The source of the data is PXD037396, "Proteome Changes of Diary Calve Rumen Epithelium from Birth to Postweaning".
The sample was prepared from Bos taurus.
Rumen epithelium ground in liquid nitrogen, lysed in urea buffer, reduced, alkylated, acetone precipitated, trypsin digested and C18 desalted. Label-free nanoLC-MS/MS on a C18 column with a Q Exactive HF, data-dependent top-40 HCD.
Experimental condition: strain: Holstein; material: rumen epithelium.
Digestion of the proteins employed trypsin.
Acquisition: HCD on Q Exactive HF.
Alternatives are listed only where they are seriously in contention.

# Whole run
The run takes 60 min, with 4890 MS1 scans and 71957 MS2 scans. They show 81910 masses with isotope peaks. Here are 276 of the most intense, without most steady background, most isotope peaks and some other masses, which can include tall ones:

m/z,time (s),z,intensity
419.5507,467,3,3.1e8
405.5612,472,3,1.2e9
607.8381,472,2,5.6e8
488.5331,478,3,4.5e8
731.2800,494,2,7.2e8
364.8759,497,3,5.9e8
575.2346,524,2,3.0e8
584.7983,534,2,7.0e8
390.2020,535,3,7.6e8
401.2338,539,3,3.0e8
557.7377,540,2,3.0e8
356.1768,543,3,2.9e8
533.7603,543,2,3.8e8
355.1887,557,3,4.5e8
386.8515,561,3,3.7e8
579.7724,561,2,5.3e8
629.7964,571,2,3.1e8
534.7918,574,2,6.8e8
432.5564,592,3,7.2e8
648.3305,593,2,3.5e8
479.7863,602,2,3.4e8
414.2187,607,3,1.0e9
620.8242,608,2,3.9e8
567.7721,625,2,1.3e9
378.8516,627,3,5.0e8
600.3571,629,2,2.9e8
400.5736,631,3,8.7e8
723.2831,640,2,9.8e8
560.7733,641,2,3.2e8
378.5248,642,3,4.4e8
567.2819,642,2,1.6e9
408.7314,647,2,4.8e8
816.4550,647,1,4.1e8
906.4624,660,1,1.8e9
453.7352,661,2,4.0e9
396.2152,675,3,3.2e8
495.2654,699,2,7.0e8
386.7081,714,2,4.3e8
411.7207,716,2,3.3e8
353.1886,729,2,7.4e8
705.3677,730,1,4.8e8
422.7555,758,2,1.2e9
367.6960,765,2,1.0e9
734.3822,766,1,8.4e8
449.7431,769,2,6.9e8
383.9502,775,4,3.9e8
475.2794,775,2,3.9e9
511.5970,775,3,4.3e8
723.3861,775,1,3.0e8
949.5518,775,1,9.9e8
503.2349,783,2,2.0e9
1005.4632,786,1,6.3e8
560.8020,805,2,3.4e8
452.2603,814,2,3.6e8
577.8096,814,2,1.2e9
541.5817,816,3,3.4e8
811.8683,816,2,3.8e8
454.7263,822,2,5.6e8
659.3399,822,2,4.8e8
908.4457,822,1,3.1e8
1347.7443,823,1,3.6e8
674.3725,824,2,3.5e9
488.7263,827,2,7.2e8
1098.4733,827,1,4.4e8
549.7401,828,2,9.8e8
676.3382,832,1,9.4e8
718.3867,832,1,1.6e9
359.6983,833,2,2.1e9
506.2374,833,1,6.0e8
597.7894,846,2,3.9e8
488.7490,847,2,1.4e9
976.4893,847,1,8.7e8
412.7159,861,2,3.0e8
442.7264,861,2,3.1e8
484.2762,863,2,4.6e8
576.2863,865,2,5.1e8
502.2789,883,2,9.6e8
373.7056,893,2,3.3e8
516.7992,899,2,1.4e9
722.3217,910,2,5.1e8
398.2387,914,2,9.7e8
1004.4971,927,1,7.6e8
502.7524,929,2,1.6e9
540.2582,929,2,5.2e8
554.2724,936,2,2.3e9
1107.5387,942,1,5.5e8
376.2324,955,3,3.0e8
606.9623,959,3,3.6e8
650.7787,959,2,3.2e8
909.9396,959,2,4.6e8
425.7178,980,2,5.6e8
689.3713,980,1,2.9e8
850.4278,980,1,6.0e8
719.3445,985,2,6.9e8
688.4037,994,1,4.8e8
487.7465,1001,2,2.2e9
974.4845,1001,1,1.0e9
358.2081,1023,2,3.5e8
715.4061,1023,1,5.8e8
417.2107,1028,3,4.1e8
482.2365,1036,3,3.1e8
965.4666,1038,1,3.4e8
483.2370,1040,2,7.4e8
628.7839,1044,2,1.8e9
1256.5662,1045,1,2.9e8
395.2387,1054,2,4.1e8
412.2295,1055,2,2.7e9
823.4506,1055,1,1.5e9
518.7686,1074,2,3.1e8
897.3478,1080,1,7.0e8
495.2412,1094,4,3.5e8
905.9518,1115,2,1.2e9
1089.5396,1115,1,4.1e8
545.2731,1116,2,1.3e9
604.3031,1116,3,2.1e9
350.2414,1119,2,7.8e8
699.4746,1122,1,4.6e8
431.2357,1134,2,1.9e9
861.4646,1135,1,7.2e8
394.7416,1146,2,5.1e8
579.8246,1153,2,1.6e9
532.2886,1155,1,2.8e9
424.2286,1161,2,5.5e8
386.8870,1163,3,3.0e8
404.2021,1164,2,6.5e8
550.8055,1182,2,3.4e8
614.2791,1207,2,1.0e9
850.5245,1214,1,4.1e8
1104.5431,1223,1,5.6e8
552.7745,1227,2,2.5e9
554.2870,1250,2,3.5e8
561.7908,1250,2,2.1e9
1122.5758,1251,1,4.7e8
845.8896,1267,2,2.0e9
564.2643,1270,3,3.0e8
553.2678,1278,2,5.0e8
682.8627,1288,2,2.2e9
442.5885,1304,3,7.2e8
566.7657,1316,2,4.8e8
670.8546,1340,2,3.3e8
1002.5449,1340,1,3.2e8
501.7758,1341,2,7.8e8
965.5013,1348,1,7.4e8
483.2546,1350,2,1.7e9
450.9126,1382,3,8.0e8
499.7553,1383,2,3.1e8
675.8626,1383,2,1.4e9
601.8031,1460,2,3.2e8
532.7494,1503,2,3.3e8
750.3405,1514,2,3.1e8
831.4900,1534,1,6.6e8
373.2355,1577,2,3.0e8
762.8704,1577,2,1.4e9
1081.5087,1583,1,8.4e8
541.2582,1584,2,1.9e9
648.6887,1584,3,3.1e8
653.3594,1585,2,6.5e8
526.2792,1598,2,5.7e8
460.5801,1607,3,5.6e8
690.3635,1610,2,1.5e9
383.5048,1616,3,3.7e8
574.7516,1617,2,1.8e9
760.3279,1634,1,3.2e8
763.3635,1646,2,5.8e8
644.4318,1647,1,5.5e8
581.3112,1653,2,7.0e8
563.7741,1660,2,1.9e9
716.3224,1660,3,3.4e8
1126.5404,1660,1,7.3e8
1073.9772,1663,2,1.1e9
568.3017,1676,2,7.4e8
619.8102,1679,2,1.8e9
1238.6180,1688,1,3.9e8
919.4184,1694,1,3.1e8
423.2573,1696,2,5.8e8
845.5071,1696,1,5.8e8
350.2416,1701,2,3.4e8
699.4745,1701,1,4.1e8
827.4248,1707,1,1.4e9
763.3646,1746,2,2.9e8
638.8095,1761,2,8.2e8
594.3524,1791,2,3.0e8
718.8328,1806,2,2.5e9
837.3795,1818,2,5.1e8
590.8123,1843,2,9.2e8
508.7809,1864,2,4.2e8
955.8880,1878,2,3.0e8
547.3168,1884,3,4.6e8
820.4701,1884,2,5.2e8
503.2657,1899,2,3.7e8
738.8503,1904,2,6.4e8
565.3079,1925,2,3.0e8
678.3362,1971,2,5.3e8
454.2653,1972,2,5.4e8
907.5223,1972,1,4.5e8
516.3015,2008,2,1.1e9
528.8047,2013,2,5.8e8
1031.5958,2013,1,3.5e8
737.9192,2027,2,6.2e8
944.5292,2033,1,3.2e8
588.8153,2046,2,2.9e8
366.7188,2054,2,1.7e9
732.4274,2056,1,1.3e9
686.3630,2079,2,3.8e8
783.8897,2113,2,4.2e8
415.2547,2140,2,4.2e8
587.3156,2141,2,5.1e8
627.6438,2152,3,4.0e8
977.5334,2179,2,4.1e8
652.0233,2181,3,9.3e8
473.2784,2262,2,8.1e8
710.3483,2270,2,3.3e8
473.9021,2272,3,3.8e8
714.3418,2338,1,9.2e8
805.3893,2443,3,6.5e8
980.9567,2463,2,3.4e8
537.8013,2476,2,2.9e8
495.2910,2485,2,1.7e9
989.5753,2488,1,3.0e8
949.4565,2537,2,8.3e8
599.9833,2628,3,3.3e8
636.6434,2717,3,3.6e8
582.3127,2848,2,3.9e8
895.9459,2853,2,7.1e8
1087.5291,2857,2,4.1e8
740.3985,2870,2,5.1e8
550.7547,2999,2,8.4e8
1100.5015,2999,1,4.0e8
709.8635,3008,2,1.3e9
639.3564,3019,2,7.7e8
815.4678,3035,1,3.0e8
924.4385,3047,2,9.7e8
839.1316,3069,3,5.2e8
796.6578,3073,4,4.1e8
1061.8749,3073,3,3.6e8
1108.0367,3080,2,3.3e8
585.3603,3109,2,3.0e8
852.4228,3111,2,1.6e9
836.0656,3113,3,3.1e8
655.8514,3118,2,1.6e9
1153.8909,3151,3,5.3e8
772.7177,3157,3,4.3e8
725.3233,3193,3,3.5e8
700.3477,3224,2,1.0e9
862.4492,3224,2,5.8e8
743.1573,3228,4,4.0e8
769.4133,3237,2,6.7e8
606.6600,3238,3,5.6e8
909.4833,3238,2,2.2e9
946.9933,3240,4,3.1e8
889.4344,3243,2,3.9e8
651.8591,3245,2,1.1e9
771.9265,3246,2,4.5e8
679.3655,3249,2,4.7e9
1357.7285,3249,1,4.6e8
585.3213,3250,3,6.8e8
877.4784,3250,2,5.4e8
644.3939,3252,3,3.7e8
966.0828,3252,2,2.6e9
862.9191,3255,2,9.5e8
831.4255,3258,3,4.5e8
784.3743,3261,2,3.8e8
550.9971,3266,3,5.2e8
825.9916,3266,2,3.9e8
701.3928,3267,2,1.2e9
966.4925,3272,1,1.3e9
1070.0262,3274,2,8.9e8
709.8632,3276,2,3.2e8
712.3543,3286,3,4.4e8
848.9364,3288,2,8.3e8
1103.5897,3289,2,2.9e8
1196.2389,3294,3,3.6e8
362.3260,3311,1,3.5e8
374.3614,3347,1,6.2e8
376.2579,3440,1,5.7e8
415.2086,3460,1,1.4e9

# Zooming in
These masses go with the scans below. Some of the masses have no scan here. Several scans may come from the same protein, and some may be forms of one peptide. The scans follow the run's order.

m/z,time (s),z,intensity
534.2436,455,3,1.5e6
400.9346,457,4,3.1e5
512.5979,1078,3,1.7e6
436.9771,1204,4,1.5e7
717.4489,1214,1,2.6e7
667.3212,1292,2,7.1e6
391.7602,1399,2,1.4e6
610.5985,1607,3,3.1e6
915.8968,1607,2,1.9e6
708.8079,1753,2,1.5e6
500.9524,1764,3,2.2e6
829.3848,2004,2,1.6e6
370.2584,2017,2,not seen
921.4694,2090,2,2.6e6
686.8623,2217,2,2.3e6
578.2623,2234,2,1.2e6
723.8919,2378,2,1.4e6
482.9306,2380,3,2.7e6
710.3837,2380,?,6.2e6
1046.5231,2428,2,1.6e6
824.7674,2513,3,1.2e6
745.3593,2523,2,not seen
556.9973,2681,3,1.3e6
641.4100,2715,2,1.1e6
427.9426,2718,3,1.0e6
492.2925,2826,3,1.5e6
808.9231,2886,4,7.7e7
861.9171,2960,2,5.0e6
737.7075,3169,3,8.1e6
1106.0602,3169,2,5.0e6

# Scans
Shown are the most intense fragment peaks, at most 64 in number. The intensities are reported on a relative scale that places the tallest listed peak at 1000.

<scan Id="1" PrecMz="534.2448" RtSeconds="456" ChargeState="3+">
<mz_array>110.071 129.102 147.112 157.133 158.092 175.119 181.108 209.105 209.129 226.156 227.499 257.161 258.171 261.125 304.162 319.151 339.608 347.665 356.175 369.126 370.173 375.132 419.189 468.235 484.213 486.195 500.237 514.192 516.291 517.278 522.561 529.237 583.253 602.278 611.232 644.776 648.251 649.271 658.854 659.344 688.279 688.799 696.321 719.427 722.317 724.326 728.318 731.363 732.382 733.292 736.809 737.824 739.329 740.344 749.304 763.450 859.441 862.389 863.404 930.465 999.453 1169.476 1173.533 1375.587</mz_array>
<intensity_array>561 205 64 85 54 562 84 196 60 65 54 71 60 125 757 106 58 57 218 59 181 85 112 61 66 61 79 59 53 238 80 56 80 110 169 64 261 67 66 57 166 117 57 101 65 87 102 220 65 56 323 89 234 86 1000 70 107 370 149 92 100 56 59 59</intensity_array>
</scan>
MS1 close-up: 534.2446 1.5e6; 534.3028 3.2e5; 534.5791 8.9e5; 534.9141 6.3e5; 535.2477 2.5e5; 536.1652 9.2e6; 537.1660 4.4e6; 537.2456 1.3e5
Proposed sequence: KPSDSSHITNDDER [99%]
Protein: Structural maintenance of chromosomes flexible hinge domain-containing protein 1 (SMCHD1, A0AAA9RTW0)
Marked peaks: immonium H (110.071); y1-NH3 (158.092); y1 (175.119); b2-NH3 (209.129); b2 (226.156); y2 (304.162); b7++ (370.173); y3 (419.189); b9-H2O++ (468.235); y8++ (500.237); b11-NH3++ (583.253); b6 (602.278); y11++ (644.776); y5 (648.251); y12++ (688.279); b7-NH3 (722.317); y13++ (736.809); b7 (739.329); y6 (749.304); y7 (862.389); y8 (999.453); y10 (1173.533); y12 (1375.587)

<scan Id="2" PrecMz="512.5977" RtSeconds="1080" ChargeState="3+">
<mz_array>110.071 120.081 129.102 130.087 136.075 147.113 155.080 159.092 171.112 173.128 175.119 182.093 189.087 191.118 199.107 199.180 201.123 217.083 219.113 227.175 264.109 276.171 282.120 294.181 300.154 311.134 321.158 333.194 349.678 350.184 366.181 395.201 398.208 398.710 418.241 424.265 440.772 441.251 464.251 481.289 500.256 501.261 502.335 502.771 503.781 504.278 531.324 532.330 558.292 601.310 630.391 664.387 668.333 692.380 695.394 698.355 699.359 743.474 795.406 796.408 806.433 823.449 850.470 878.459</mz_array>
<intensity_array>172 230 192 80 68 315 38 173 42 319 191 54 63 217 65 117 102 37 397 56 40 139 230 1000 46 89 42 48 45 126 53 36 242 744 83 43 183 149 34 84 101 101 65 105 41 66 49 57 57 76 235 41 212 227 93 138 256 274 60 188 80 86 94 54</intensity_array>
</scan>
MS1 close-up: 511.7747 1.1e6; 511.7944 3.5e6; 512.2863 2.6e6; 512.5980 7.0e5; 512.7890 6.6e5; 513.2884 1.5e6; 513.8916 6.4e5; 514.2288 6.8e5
Proposed sequence: TVGYTVAAPEDTRR [60%]
Protein: Phosphomannomutase 2 (PMM2, Q3SZJ9), if the peptide is right
Marked peaks: immonium Y (136.075); a2 (173.128); y1 (175.119); b2 (201.123); y10++ (558.292); y12++ (668.333)
Probable second peptide in the scan: LLPPTPNNR/2 at m/z 511.29, with b2 (227.175); y4 (500.256); y5 (601.310); y6 (698.355); y7 (795.406)

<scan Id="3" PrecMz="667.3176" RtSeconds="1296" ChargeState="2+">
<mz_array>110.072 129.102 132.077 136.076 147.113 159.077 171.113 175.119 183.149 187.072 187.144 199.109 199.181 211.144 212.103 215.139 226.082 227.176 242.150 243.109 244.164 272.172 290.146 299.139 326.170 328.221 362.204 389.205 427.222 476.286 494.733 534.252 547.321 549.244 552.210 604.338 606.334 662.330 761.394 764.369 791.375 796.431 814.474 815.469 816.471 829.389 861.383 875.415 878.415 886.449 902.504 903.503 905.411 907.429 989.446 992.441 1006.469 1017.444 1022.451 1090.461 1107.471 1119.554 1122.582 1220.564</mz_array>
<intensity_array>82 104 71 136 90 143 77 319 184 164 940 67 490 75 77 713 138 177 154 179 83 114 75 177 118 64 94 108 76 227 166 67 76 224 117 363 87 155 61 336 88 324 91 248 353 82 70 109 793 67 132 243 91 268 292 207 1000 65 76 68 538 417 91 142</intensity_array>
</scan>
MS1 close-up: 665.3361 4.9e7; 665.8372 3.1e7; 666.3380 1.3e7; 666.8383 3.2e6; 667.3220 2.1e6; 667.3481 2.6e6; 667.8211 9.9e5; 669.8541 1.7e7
Proposed sequence: TPLDPYSQEQR [40%]
Protein: Engulfment and cell motility protein 3 (ELMO3, A6QR40), if the peptide is right
Marked peaks: immonium Y (136.076); a2 (171.113); y1 (175.119); b2 (199.109); b4 (427.222); y7 (907.429); y8 (1022.451)
Probable second peptide in the scan: TLIQNC[Carbamidomethyl]GASTIR/2 at m/z 667.35, with b2 (215.139); y4 (476.286); y5 (547.321); y7 (764.369); y8 (878.415); y9 (1006.469); y10 (1119.554)

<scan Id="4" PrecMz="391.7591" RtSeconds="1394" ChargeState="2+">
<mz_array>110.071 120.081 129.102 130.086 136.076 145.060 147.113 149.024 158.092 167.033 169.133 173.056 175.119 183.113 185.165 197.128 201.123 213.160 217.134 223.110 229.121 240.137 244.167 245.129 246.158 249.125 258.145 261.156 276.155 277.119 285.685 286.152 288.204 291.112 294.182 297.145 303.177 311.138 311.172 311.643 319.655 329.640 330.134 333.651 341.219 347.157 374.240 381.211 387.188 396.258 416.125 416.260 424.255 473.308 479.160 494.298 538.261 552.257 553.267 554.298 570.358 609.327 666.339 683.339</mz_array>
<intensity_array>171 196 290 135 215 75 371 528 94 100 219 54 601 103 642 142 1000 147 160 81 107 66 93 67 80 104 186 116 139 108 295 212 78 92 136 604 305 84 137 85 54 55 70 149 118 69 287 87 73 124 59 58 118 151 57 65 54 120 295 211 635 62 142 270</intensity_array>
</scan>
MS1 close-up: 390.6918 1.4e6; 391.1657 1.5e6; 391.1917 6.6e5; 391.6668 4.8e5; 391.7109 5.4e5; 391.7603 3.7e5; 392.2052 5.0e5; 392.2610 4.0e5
Proposed sequence: VLPVGGIK [98%]
Protein: Lon protease homolog, mitochondrial (LONP1, Q59HJ6) (or a close relative)
Marked peaks: y1-H2O (129.102); y1-NH3 (130.086); y1 (147.113); a2 (185.165); b2 (213.160); y6++ (285.685); PVGG internal (311.172); y4 (374.240); PVGGI internal (424.255); y5 (473.308); y6 (570.358)

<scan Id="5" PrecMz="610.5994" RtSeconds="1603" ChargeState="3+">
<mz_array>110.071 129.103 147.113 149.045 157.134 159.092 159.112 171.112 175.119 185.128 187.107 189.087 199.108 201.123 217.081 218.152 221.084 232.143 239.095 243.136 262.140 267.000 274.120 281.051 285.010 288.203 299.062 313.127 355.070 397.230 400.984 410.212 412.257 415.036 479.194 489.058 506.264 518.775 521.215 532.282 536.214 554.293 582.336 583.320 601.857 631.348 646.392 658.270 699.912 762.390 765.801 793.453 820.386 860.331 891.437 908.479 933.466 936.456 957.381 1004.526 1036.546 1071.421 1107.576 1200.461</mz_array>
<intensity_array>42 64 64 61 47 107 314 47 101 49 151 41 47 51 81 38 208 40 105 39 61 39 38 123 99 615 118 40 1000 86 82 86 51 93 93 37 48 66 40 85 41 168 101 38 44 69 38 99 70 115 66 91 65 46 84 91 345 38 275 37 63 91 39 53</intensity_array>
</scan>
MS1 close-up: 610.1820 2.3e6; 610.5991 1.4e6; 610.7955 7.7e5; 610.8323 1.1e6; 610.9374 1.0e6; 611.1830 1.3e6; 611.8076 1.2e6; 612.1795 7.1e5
Proposed sequence: SVIGSWENPSDHC[Carbamidomethyl]EGR [99%]
Protein: Placenta-expressed transcript 1 protein (PLET1, A5D7U1)
Marked peaks: immonium H (110.071); immonium W (159.092); a2 (159.112); y1 (175.119); b2 (187.107); y2 (232.143); y8++ (479.194); y4 (521.215); y9++ (536.214); y5 (658.270); y13++ (765.801); y7 (860.331); y8 (957.381); y9 (1071.421); y10 (1200.461)

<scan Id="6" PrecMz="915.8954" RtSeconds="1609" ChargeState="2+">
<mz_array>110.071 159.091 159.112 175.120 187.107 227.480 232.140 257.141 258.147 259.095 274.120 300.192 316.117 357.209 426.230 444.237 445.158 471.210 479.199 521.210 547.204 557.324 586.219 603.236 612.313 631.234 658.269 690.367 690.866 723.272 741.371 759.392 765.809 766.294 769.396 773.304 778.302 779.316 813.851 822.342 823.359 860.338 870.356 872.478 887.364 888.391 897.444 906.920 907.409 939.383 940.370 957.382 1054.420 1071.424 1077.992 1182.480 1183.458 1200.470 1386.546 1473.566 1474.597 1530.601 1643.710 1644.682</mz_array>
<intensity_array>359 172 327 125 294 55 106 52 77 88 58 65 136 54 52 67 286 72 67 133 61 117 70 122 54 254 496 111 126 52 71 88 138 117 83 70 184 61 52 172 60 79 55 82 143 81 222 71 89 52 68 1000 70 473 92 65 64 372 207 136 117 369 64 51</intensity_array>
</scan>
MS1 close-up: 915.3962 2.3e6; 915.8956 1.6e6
Proposed sequence: SVIGSWENPSDHC[Carbamidomethyl]EGR selected as M+1 [99%]
Protein: Placenta-expressed transcript 1 protein (PLET1, A5D7U1)
Marked peaks: immonium H (110.071); immonium W (159.091); a2 (159.112); y1 (175.120); b2 (187.107); y2 (232.140); SW internal (274.120); b3 (300.192); b4 (357.209); b5-H2O (426.230); b5 (444.237); y8++ (479.199); y4 (521.210); b6-H2O (612.313); y5 (658.269); b7-H2O (741.371); y13++ (765.809); y6 (773.304); y14++ (822.342); y7 (860.338); y8-H2O (939.383); y8-NH3 (940.370); y8 (957.382); y9-NH3 (1054.420); y9 (1071.424); y10-H2O (1182.480); y10-NH3 (1183.458); y10 (1200.470); y11 (1386.546); y12 (1473.566); y13 (1530.601); y14 (1643.710)

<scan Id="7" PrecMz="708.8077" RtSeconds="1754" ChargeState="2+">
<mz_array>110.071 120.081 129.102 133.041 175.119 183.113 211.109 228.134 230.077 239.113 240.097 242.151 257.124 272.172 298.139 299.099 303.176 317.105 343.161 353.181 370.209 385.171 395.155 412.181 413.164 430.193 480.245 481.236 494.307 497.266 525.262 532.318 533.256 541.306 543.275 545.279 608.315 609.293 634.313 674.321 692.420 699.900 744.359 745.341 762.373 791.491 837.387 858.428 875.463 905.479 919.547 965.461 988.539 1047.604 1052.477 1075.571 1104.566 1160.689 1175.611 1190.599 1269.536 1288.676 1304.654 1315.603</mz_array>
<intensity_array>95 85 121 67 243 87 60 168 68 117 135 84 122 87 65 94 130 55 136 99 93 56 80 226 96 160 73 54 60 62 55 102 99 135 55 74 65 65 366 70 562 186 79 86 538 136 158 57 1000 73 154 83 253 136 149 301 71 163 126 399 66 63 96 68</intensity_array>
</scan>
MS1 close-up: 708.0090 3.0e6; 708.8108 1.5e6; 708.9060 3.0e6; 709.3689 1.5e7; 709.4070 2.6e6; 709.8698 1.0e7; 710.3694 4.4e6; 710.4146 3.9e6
Proposed sequence: FGC[Carbamidomethyl]SQYEC[Carbamidomethyl]LPR [90%]
Protein: Reversion-inducing cysteine-rich protein with Kazal motifs (RECK, E1BCI6)
Marked peaks: immonium F (120.081); immonium C(cam) (133.041); y1 (175.119); y2 (272.172); y4 (545.279); y5 (674.321); y6 (837.387); y7 (965.461); y8 (1052.477); y10 (1269.536)
Probable second peptide in the scan: LNDSILQTTEQR/2 at m/z 709.37, with b2 (228.134); y2 (303.176); b3 (343.161); b4 (430.193); b5 (543.275); y5 (634.313); y6 (762.373); y8 (988.539); y9 (1075.571); y10 (1190.599)

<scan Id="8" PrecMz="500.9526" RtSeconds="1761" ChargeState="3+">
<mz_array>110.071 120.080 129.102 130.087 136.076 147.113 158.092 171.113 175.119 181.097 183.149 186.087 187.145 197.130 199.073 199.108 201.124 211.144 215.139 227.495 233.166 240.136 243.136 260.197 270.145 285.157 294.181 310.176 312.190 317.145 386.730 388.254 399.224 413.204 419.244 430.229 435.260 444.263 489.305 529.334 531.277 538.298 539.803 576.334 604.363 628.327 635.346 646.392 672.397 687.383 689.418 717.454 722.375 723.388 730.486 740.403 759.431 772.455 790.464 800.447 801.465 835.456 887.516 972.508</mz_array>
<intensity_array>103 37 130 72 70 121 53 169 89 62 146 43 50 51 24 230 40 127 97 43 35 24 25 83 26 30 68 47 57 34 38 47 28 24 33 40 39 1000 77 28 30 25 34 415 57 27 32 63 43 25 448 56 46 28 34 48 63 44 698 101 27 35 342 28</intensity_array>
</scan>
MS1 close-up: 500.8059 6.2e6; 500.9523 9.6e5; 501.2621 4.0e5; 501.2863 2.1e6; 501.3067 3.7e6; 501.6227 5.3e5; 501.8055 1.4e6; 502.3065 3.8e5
Proposed sequence: KSSLIHISPDIYK [99%]
Protein: Placenta-expressed transcript 1 protein (PLET1, A5D7U1)
Marked peaks: immonium H (110.071); y1-H2O (129.102); y1-NH3 (130.087); immonium Y (136.076); y1 (147.113); b2-NH3 (199.108); b3-H2O (285.157); y2 (310.176); b4-NH3 (399.224); b5 (529.334); b10-NH3++ (531.277); y4 (538.298); b10++ (539.803); y5 (635.346); y6 (722.375); y7 (835.456); y8 (972.508)
Probable second peptide in the scan: IPTISTQLK/2 at m/z 500.81, with b2 (211.144); y2 (260.197); b3 (312.190); y3 (388.254); y4 (489.305); y5 (576.334); y6 (689.418); y7 (790.464); y8 (887.516)

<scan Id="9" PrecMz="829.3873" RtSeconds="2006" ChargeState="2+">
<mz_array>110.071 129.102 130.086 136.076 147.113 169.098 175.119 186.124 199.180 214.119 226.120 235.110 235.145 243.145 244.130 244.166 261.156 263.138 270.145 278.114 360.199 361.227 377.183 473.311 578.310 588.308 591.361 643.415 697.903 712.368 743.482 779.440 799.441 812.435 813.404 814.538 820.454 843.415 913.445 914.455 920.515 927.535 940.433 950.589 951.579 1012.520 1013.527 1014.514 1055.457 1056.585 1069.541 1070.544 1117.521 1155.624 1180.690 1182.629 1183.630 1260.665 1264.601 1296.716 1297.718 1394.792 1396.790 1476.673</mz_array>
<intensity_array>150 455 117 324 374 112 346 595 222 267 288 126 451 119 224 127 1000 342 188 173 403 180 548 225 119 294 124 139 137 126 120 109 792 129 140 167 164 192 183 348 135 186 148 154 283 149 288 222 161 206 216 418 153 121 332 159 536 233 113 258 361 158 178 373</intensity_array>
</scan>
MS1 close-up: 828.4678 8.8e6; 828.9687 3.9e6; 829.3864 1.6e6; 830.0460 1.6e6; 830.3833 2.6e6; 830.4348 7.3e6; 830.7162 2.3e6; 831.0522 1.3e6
Proposed sequence: LLDNFDGTYETQGGK [90%]
Protein: Ephrin type-A receptor 1 (EPHA1, A0A3Q1MJW2)
Marked peaks: y1-H2O (129.102); y1-NH3 (130.086); immonium Y (136.076); y1 (147.113); y2-H2O (186.124); a2 (199.180); y3-H2O (243.145); y3-NH3 (244.130); y3 (261.156); y9 (940.433); y10 (1055.457)

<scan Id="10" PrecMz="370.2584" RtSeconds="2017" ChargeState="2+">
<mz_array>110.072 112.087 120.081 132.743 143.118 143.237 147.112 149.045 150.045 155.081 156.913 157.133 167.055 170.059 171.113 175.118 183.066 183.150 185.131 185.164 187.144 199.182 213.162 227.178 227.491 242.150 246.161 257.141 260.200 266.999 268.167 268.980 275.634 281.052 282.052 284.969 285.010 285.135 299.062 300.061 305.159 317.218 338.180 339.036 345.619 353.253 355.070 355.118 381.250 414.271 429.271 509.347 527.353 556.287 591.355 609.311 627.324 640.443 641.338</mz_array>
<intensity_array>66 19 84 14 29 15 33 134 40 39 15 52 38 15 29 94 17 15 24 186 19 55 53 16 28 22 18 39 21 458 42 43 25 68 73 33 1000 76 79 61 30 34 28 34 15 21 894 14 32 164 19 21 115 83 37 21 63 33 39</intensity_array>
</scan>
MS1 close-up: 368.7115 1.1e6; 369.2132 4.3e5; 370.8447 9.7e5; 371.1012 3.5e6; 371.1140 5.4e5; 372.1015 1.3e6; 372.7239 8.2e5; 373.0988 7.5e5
Proposed sequence: VILPGLK [90%]
Protein: Structural maintenance of chromosomes flexible hinge domain-containing protein 1 (SMCHD1, A0AAA9RTW0)
Marked peaks: y1 (147.112); a2 (185.164); b2 (213.162); y2 (260.200); y3 (317.218); y4 (414.271); y5 (527.353); y6 (640.443)

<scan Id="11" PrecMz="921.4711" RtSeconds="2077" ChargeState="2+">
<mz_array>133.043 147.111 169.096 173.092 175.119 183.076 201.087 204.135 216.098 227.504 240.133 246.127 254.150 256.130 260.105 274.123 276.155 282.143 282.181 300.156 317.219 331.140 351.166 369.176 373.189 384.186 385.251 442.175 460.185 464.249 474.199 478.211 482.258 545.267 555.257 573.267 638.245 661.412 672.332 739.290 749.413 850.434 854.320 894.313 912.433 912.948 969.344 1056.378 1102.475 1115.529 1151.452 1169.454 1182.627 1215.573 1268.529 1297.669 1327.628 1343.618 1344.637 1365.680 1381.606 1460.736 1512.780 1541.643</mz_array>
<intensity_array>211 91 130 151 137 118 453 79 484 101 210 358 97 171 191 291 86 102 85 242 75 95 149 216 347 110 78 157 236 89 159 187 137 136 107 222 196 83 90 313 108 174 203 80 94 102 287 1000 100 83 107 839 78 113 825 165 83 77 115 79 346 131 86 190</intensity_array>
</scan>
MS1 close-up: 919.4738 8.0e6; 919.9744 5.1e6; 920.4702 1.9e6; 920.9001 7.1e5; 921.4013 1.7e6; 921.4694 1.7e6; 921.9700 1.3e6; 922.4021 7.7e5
Proposed sequence: AAPAAYDASDTHLQILGK [80%]
Protein: Guanidinoacetate N-methyltransferase (GAMT, Q2TBQ3), if the peptide is right
Marked peaks: y1 (147.111); y2 (204.135); b3 (240.133); y3 (317.219); b6 (545.267); y16++ (850.434); precursor-NH3++ (912.948); y11 (1182.627); y12 (1297.669); y13 (1460.736)

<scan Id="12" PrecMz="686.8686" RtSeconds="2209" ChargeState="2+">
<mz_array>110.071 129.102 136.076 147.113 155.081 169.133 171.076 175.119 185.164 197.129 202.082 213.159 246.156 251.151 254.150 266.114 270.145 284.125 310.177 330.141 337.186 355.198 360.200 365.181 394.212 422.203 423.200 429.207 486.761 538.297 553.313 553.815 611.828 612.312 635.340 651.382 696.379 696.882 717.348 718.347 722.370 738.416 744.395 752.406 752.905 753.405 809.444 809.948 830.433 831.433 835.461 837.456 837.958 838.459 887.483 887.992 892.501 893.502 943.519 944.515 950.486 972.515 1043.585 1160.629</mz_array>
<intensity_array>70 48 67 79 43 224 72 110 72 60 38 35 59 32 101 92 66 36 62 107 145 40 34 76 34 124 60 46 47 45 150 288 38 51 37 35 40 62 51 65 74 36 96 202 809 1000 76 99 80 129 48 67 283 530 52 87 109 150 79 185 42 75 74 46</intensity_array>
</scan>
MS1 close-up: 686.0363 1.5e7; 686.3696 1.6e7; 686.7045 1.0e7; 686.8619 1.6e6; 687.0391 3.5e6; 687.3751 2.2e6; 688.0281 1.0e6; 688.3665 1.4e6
Against scan 8, the neutral mass is about 128.11 Da lighter. Shared peaks include that scan's y1, y2, y5, y6 and y8.
Proposed sequence: SSLIHISPDIYK [90%]
Protein: Placenta-expressed transcript 1 protein (PLET1, A5D7U1)
Marked peaks: immonium H (110.071); y1-H2O (129.102); immonium Y (136.076); y1 (147.113); b3-H2O (270.145); y2 (310.177); y8++ (486.761); b5 (538.297); y5 (635.340); b6 (651.382); y6 (722.370); b7 (738.416); b8 (835.461); b9 (950.486); y8 (972.515)
Probable second peptide in the scan: NSQVILEIDNAR/2 at m/z 686.36, with y1 (175.119); b2 (202.082); y2 (246.156); b3 (330.141); y3 (360.200); b4 (429.207); y6 (717.348); y7 (830.433); y8 (943.519)

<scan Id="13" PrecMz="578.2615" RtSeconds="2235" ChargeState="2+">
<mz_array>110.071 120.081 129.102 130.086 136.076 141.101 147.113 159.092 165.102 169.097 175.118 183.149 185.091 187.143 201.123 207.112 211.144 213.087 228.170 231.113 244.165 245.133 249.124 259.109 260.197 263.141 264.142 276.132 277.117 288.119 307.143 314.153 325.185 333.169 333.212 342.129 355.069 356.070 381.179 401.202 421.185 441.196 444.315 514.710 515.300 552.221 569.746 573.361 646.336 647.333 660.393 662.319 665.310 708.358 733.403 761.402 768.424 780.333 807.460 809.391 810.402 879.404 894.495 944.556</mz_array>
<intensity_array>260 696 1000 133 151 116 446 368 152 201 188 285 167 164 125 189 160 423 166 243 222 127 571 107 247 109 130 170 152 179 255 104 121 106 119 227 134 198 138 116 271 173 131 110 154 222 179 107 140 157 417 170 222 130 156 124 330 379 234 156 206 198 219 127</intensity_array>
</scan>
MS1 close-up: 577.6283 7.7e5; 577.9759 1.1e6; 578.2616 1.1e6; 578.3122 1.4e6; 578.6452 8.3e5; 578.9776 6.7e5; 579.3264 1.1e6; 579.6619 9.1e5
Proposed sequence: EFVDLMNC[Carbamidomethyl]K [99%]
Protein: gamma-butyrobetaine dioxygenase (BBOX1, F1N4U6)
Marked peaks: immonium F (120.081); y1-H2O (129.102); y1-NH3 (130.086); y1 (147.113); a2 (249.124); b2-H2O (259.109); b2 (277.117); y2 (307.143); y3 (421.185); y4 (552.221); precursor-NH3++ (569.746); y5 (665.310); y6 (780.333); y7 (879.404)
Probable second peptide in the scan: VKPAPDETSFSEALLK/3 at m/z 577.98, with b2 (228.170); y2 (260.197); y4 (444.315); y5 (573.361); y6 (660.393); y7 (807.460); y8 (894.495)

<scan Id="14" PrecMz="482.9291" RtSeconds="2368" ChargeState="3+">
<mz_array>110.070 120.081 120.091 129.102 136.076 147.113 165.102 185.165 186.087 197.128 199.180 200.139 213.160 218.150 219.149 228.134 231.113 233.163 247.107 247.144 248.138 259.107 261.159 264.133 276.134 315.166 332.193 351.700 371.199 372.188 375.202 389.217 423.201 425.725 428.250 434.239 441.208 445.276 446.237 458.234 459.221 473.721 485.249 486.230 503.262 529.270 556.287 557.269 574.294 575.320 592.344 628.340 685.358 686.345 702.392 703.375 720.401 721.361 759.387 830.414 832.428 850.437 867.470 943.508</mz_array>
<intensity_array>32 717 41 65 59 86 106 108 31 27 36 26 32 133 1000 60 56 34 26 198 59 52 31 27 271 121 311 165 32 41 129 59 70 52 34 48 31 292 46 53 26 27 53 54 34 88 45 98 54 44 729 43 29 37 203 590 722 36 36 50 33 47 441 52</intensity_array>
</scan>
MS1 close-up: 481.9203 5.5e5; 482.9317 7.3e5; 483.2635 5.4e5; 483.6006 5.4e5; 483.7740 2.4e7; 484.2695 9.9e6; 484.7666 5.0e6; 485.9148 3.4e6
Proposed sequence: VIQYLAMVASSHK [90%]
Protein: Myosin-11 (MYH11, A0A3Q1LWN6)
Marked peaks: immonium H (110.070); y1-H2O (129.102); immonium Y (136.076); y1 (147.113); a2 (185.165); b2 (213.160); y3 (371.199); y4-NH3 (441.208); y4 (458.234); y5 (529.270); y6 (628.340); y7 (759.387); y8 (830.414); y9 (943.508)
Probable second peptide in the scan: VFQFLNAK/2 at m/z 483.78, with y2 (218.150); b2 (247.144); y3 (332.193); b3 (375.202); y4 (445.276); y5 (592.344); y6 (720.401); y7 (867.470)

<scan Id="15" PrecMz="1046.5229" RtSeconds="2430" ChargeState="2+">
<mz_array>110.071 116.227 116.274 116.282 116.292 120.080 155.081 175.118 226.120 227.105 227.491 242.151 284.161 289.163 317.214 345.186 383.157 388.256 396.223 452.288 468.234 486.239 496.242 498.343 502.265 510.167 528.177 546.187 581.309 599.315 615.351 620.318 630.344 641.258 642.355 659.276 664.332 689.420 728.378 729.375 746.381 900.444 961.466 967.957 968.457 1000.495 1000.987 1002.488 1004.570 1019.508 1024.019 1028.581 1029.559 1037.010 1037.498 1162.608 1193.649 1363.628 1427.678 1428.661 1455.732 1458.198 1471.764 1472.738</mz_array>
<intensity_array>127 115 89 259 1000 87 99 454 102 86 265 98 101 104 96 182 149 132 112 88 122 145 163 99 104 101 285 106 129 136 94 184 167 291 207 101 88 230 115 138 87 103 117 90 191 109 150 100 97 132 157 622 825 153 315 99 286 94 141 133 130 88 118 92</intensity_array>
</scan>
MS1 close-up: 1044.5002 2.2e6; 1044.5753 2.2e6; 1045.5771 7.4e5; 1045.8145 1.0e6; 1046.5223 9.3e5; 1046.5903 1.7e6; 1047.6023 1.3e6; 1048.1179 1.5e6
Proposed sequence: unidentified

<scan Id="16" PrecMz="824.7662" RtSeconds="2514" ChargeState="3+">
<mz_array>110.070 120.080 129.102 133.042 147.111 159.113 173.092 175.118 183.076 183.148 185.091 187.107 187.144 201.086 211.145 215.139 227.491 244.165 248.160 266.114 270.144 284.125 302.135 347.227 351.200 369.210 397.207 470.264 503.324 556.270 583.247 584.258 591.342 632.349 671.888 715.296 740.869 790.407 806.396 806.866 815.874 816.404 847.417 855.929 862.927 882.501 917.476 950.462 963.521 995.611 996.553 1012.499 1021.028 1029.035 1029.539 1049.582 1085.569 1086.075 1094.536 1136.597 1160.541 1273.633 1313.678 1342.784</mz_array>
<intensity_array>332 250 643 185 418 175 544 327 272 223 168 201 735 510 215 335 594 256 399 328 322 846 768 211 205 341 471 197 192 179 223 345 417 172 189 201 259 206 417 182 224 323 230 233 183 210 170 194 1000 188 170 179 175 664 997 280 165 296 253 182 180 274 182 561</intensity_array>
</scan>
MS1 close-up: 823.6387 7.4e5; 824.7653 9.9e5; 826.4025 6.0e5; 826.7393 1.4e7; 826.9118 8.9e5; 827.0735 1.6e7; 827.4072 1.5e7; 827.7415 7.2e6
Proposed sequence: EATIMGQFNHPHILHLEGVVTK selected as M+1 [90%]
Protein: Ephrin type-A receptor 1 (EPHA1, A0A3Q1MJW2)
Marked peaks: immonium H (110.070); immonium F (120.080); y1-H2O (129.102); y1 (147.111); a2 (173.092); b2-H2O (183.076); b2 (201.086); y4-NH3++ (215.139); y2 (248.160); b3-H2O (284.125); b3 (302.135); y3 (347.227); b4-H2O (397.207); y5 (503.324); y12++ (671.888); y8 (882.501); y17++ (963.521); y18++ (1029.035); y18++ M+1 (1029.539); y19++ (1085.569); y19++ M+1 (1086.075); y12 (1342.784)

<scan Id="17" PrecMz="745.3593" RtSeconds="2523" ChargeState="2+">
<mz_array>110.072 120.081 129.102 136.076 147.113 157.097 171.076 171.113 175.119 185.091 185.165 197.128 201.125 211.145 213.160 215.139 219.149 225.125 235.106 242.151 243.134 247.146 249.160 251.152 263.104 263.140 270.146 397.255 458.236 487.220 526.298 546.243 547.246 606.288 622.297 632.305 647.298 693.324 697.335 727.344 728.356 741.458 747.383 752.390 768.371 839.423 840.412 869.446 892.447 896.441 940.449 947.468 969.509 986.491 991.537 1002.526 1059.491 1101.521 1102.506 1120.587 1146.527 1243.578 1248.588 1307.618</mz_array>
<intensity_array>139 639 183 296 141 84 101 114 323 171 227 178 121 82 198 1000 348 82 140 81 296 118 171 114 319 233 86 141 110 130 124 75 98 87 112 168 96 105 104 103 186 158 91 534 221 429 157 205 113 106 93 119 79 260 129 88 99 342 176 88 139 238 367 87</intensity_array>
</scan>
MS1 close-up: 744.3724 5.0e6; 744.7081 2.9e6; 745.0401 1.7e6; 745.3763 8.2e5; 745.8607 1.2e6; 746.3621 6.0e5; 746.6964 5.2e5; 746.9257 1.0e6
Proposed sequence: FVPSYQAVEYMR [99%]
Protein: N(4)-(Beta-N-acetylglucosaminyl)-L-asparaginase (AGA, F1MGY9)
Marked peaks: immonium F (120.081); immonium Y (136.076); y1 (175.119); a2 (219.149); b2 (247.146); y10++ (622.297); y5 (697.335); y6 (768.371); b8 (892.447); y7 (896.441); y8 (1059.491); y9 (1146.527); y10 (1243.578)

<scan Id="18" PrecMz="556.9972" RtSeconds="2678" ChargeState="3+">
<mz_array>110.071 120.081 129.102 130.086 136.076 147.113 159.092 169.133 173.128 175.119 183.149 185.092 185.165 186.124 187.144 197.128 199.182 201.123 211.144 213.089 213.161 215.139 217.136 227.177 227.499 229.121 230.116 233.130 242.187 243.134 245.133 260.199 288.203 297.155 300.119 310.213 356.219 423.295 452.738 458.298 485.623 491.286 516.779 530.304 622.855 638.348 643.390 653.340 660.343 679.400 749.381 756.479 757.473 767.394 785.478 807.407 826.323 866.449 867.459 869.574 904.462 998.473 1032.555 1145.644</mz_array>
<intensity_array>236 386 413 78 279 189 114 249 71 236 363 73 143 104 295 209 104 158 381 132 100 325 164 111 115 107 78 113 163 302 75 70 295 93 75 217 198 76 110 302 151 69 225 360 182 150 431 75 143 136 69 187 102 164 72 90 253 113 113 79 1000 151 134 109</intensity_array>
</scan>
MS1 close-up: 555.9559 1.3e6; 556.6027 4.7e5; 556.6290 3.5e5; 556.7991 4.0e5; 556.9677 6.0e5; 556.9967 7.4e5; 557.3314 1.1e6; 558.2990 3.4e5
Proposed sequence: LTPLVLKPFGNSINR [99%]
Protein: Delta(14)-sterol reductase LBR (LBR, A0AAA9TNW6)
Marked peaks: immonium F (120.081); y1 (175.119); a2 (187.144); b2-H2O (197.128); b2 (215.139); PLV internal (310.213); PLVL internal (423.295); y8++ (452.738); y13+++ (485.623); y9++ (516.779); y11++ (622.855); y6 (660.343); y12++ (679.400); y7 (807.407); y8 (904.462); y9 (1032.555); y10 (1145.644)

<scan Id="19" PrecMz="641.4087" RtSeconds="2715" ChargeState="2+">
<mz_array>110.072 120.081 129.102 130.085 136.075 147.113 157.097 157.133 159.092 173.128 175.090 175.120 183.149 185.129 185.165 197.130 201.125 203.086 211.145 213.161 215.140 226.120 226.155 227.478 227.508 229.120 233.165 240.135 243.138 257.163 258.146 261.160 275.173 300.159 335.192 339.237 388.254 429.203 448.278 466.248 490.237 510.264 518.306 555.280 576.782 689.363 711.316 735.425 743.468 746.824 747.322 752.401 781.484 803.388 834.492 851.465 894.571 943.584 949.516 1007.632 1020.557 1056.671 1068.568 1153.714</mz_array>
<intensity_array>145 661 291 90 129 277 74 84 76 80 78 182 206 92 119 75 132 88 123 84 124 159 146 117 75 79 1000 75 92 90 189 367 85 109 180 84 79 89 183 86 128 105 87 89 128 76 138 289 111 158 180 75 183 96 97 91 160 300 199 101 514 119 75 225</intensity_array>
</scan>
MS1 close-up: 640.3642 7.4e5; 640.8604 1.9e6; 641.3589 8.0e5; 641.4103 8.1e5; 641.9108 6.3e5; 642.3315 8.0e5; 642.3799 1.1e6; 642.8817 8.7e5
Proposed sequence: KPITVLEILQK [99%]
Protein: Reversion-inducing cysteine-rich protein with Kazal motifs (RECK, E1BCI6)
Marked peaks: y1-H2O (129.102); y1-NH3 (130.085); y1 (147.113); b2 (226.155); y2-H2O (257.163); y2-NH3 (258.146); y2 (275.173); b3 (339.237); y3 (388.254); y6 (743.468); b7 (781.484); b8 (894.571); y8 (943.584); b9 (1007.632); y9 (1056.671); y10 (1153.714)

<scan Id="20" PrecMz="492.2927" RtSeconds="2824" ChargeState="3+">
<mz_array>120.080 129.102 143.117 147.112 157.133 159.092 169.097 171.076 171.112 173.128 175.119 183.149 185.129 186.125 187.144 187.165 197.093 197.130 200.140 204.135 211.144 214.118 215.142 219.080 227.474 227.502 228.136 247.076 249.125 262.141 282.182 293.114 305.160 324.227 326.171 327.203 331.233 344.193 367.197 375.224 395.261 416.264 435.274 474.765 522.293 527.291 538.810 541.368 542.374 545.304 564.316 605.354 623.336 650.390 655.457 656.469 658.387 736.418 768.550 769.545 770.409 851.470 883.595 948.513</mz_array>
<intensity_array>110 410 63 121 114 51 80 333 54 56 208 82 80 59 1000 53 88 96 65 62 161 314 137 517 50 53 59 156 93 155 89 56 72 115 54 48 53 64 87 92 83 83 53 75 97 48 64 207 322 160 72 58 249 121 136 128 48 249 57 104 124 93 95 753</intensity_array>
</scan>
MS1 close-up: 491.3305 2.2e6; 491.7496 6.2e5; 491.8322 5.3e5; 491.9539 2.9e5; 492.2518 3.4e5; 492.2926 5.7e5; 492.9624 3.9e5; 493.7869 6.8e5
Proposed sequence: TLALKPSSLELFR [99%]
Protein: Engulfment and cell motility protein 3 (ELMO3, A6QR40)
Marked peaks: immonium F (120.080); y1 (175.119); a2 (187.144); b2-H2O (197.130); b2 (215.142); y2-NH3 (305.160); y3 (435.274); y8++ (474.765); y9++ (538.810); y4 (564.316); y7 (851.470); y8 (948.513)

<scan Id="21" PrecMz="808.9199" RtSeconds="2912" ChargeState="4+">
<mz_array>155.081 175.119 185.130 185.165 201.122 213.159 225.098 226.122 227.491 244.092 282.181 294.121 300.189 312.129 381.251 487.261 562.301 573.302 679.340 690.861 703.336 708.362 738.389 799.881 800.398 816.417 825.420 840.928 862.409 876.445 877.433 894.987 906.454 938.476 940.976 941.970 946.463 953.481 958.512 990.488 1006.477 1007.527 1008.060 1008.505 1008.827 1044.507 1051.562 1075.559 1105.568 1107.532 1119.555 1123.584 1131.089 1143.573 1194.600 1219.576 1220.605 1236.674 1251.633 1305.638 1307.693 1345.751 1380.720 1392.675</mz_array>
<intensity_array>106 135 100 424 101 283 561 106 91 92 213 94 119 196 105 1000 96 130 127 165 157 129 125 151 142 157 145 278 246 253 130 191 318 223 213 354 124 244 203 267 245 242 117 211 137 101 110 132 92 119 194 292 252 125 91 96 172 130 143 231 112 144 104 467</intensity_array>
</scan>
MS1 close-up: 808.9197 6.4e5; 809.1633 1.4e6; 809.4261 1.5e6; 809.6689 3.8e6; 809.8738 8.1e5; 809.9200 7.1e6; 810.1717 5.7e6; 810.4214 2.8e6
Proposed sequence: FPNTLPGPGGLAEVAGTC[Carbamidomethyl]LPHAHISPGPSGAPR [90%]
Protein: Ephrin type-A receptor 1 (EPHA1, A0A3Q1MJW2)
Marked peaks: y1 (175.119); y5 (487.261); b5 (573.302); y14++ (690.861); y8 (738.389); y9 (825.420); y18++ (906.454); b10 (938.476); y19++ (941.970); b11 (1051.562); y11 (1075.559); b12-NH3 (1105.568); b13 (1251.633); y14 (1380.720)

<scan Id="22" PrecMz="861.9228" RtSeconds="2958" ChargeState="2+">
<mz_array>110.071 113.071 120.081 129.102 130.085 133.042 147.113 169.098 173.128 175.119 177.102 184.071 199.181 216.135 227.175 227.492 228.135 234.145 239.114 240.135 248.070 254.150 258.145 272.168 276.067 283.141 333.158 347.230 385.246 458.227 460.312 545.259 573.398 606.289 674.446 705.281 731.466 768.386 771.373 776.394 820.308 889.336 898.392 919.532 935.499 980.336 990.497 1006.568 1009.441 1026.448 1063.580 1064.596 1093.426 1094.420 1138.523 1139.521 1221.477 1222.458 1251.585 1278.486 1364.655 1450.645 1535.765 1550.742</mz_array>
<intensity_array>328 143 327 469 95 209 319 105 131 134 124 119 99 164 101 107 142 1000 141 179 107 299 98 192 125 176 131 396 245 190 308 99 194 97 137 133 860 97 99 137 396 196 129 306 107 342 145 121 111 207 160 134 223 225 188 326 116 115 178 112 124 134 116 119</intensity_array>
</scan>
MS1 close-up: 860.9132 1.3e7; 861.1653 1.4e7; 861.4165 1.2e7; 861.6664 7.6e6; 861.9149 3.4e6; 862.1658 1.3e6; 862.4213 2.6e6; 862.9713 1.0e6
Proposed sequence: KTEMEIVDGLIEGC[Carbamidomethyl]K selected as M+1 [65%]; else KQAEETYENIPGQSK selected as M+1 [5%]
More than one peptide fits the precursor and some of the fragments.
Protein: Reversion-inducing cysteine-rich protein with Kazal motifs (RECK, E1BCI6), if the peptide is right
Marked peaks (first sequence): y1-H2O (129.102); y1-NH3 (130.085); immonium C(cam) (133.042); y1 (147.113); y5 (606.289); y7 (776.394); y9 (990.497)

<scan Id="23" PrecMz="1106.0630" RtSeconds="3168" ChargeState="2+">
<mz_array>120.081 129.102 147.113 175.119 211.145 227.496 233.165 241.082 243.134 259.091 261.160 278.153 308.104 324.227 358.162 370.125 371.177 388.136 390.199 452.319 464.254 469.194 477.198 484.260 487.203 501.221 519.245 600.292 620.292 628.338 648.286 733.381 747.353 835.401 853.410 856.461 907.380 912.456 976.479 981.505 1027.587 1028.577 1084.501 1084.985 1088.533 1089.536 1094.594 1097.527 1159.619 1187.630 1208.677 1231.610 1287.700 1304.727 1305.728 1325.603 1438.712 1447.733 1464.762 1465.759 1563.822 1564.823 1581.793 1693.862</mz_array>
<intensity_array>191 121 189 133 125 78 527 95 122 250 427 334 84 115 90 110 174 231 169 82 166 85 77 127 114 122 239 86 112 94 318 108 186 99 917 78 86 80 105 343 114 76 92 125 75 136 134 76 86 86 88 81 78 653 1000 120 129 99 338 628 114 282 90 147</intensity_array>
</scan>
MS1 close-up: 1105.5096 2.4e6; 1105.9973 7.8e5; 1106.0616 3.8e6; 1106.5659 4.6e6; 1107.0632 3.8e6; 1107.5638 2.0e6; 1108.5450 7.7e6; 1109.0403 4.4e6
Proposed sequence: FLEEEVC[Carbamidomethyl]PLLKPYESVMK [99%]
Protein: Adenylosuccinate lyase (ADSL, A3KN12)
Marked peaks: immonium F (120.081); y1-H2O (129.102); y1 (147.113); PL internal (211.145); a2 (233.165); EE-H2O internal (241.082); LE internal (243.134); EE internal (259.091); b2 (261.160); y2 (278.153); PLL internal (324.227); EEV internal (358.162); EEE-H2O internal (370.125); C[Carbamidomethyl]PL internal (371.177); EEE internal (388.136); b3 (390.199); PLLK internal (452.319); y4 (464.254); PYES internal (477.198); C[Carbamidomethyl]PLL internal (484.260); EEEV internal (487.203); LEEE internal (501.221); b4 (519.245); a5 (620.292); b5 (648.286); b6 (747.353); y7-H2O (835.401); y7 (853.410); b7 (907.380); y8 (981.505); y9 (1094.594); y11-NH3 (1287.700); y11 (1304.727); y11 M+1 (1305.728); b12-NH3 (1438.712); y12-NH3 (1447.733); y12 (1464.762); y13 (1563.822)

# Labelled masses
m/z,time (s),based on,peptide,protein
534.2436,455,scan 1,KPSDSSHITNDDER,SMCHD1
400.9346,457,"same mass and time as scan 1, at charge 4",KPSDSSHITNDDER,SMCHD1
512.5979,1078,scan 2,TVGYTVAAPEDTRR (uncertain),"PMM2, if the peptide is right"
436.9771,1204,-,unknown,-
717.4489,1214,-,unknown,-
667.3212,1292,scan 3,TPLDPYSQEQR (only a guess),"ELMO3, if the peptide is right"
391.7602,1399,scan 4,VLPVGGIK,LONP1 (or a close relative)
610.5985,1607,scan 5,SVIGSWENPSDHC[Carbamidomethyl]EGR,PLET1
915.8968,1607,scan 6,SVIGSWENPSDHC[Carbamidomethyl]EGR selected as M+1,PLET1
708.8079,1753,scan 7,FGC[Carbamidomethyl]SQYEC[Carbamidomethyl]LPR,RECK
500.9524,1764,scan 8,KSSLIHISPDIYK,PLET1
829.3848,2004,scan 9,LLDNFDGTYETQGGK,EPHA1
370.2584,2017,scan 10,VILPGLK,SMCHD1
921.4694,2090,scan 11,AAPAAYDASDTHLQILGK (uncertain),"GAMT, if the peptide is right"
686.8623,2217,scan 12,SSLIHISPDIYK,PLET1
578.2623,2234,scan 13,EFVDLMNC[Carbamidomethyl]K,BBOX1
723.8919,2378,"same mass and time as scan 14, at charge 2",VIQYLAMVASSHK,MYH11
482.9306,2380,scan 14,VIQYLAMVASSHK,MYH11
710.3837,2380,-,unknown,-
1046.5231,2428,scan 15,unknown,-
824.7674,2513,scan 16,EATIMGQFNHPHILHLEGVVTK selected as M+1,EPHA1
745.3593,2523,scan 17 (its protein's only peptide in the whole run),FVPSYQAVEYMR,AGA (rests on one peptide)
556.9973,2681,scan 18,LTPLVLKPFGNSINR,LBR
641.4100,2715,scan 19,KPITVLEILQK,RECK
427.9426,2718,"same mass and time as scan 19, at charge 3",KPITVLEILQK,RECK
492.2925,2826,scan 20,TLALKPSSLELFR,ELMO3
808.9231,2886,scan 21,FPNTLPGPGGLAEVAGTC[Carbamidomethyl]LPHAHISPGPSGAPR,EPHA1
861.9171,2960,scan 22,KTEMEIVDGLIEGC[Carbamidomethyl]K selected as M+1 (uncertain),"RECK, if the peptide is right"
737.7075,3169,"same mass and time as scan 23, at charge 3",FLEEEVC[Carbamidomethyl]PLLKPYESVMK,ADSL
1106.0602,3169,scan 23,FLEEEVC[Carbamidomethyl]PLLKPYESVMK,ADSL

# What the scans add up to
- Scans 1 and 10: 2 peptides of Structural maintenance of chromosomes flexible hinge domain-containing protein 1 (SMCHD1, A0AAA9RTW0). These scans cover residues 288-301 and 903-909 of its 2007 residues.
- Scans 5, 6, 8 and 12: 3 peptides of Placenta-expressed transcript 1 protein (PLET1, A5D7U1). These scans cover residues 43-55 and 83-98 of its 242 residues.
- Scans 7 and 19: 2 peptides of Reversion-inducing cysteine-rich protein with Kazal motifs (RECK, E1BCI6). These scans cover residues 702-712 and 851-861 of its 971 residues. Scan 22 may belong here too.
- Scans 9, 16 and 21: 3 peptides of Ephrin type-A receptor 1 (EPHA1, A0A3Q1MJW2). These scans cover residues 216-248, 712-733 and 812-826 of its 1015 residues.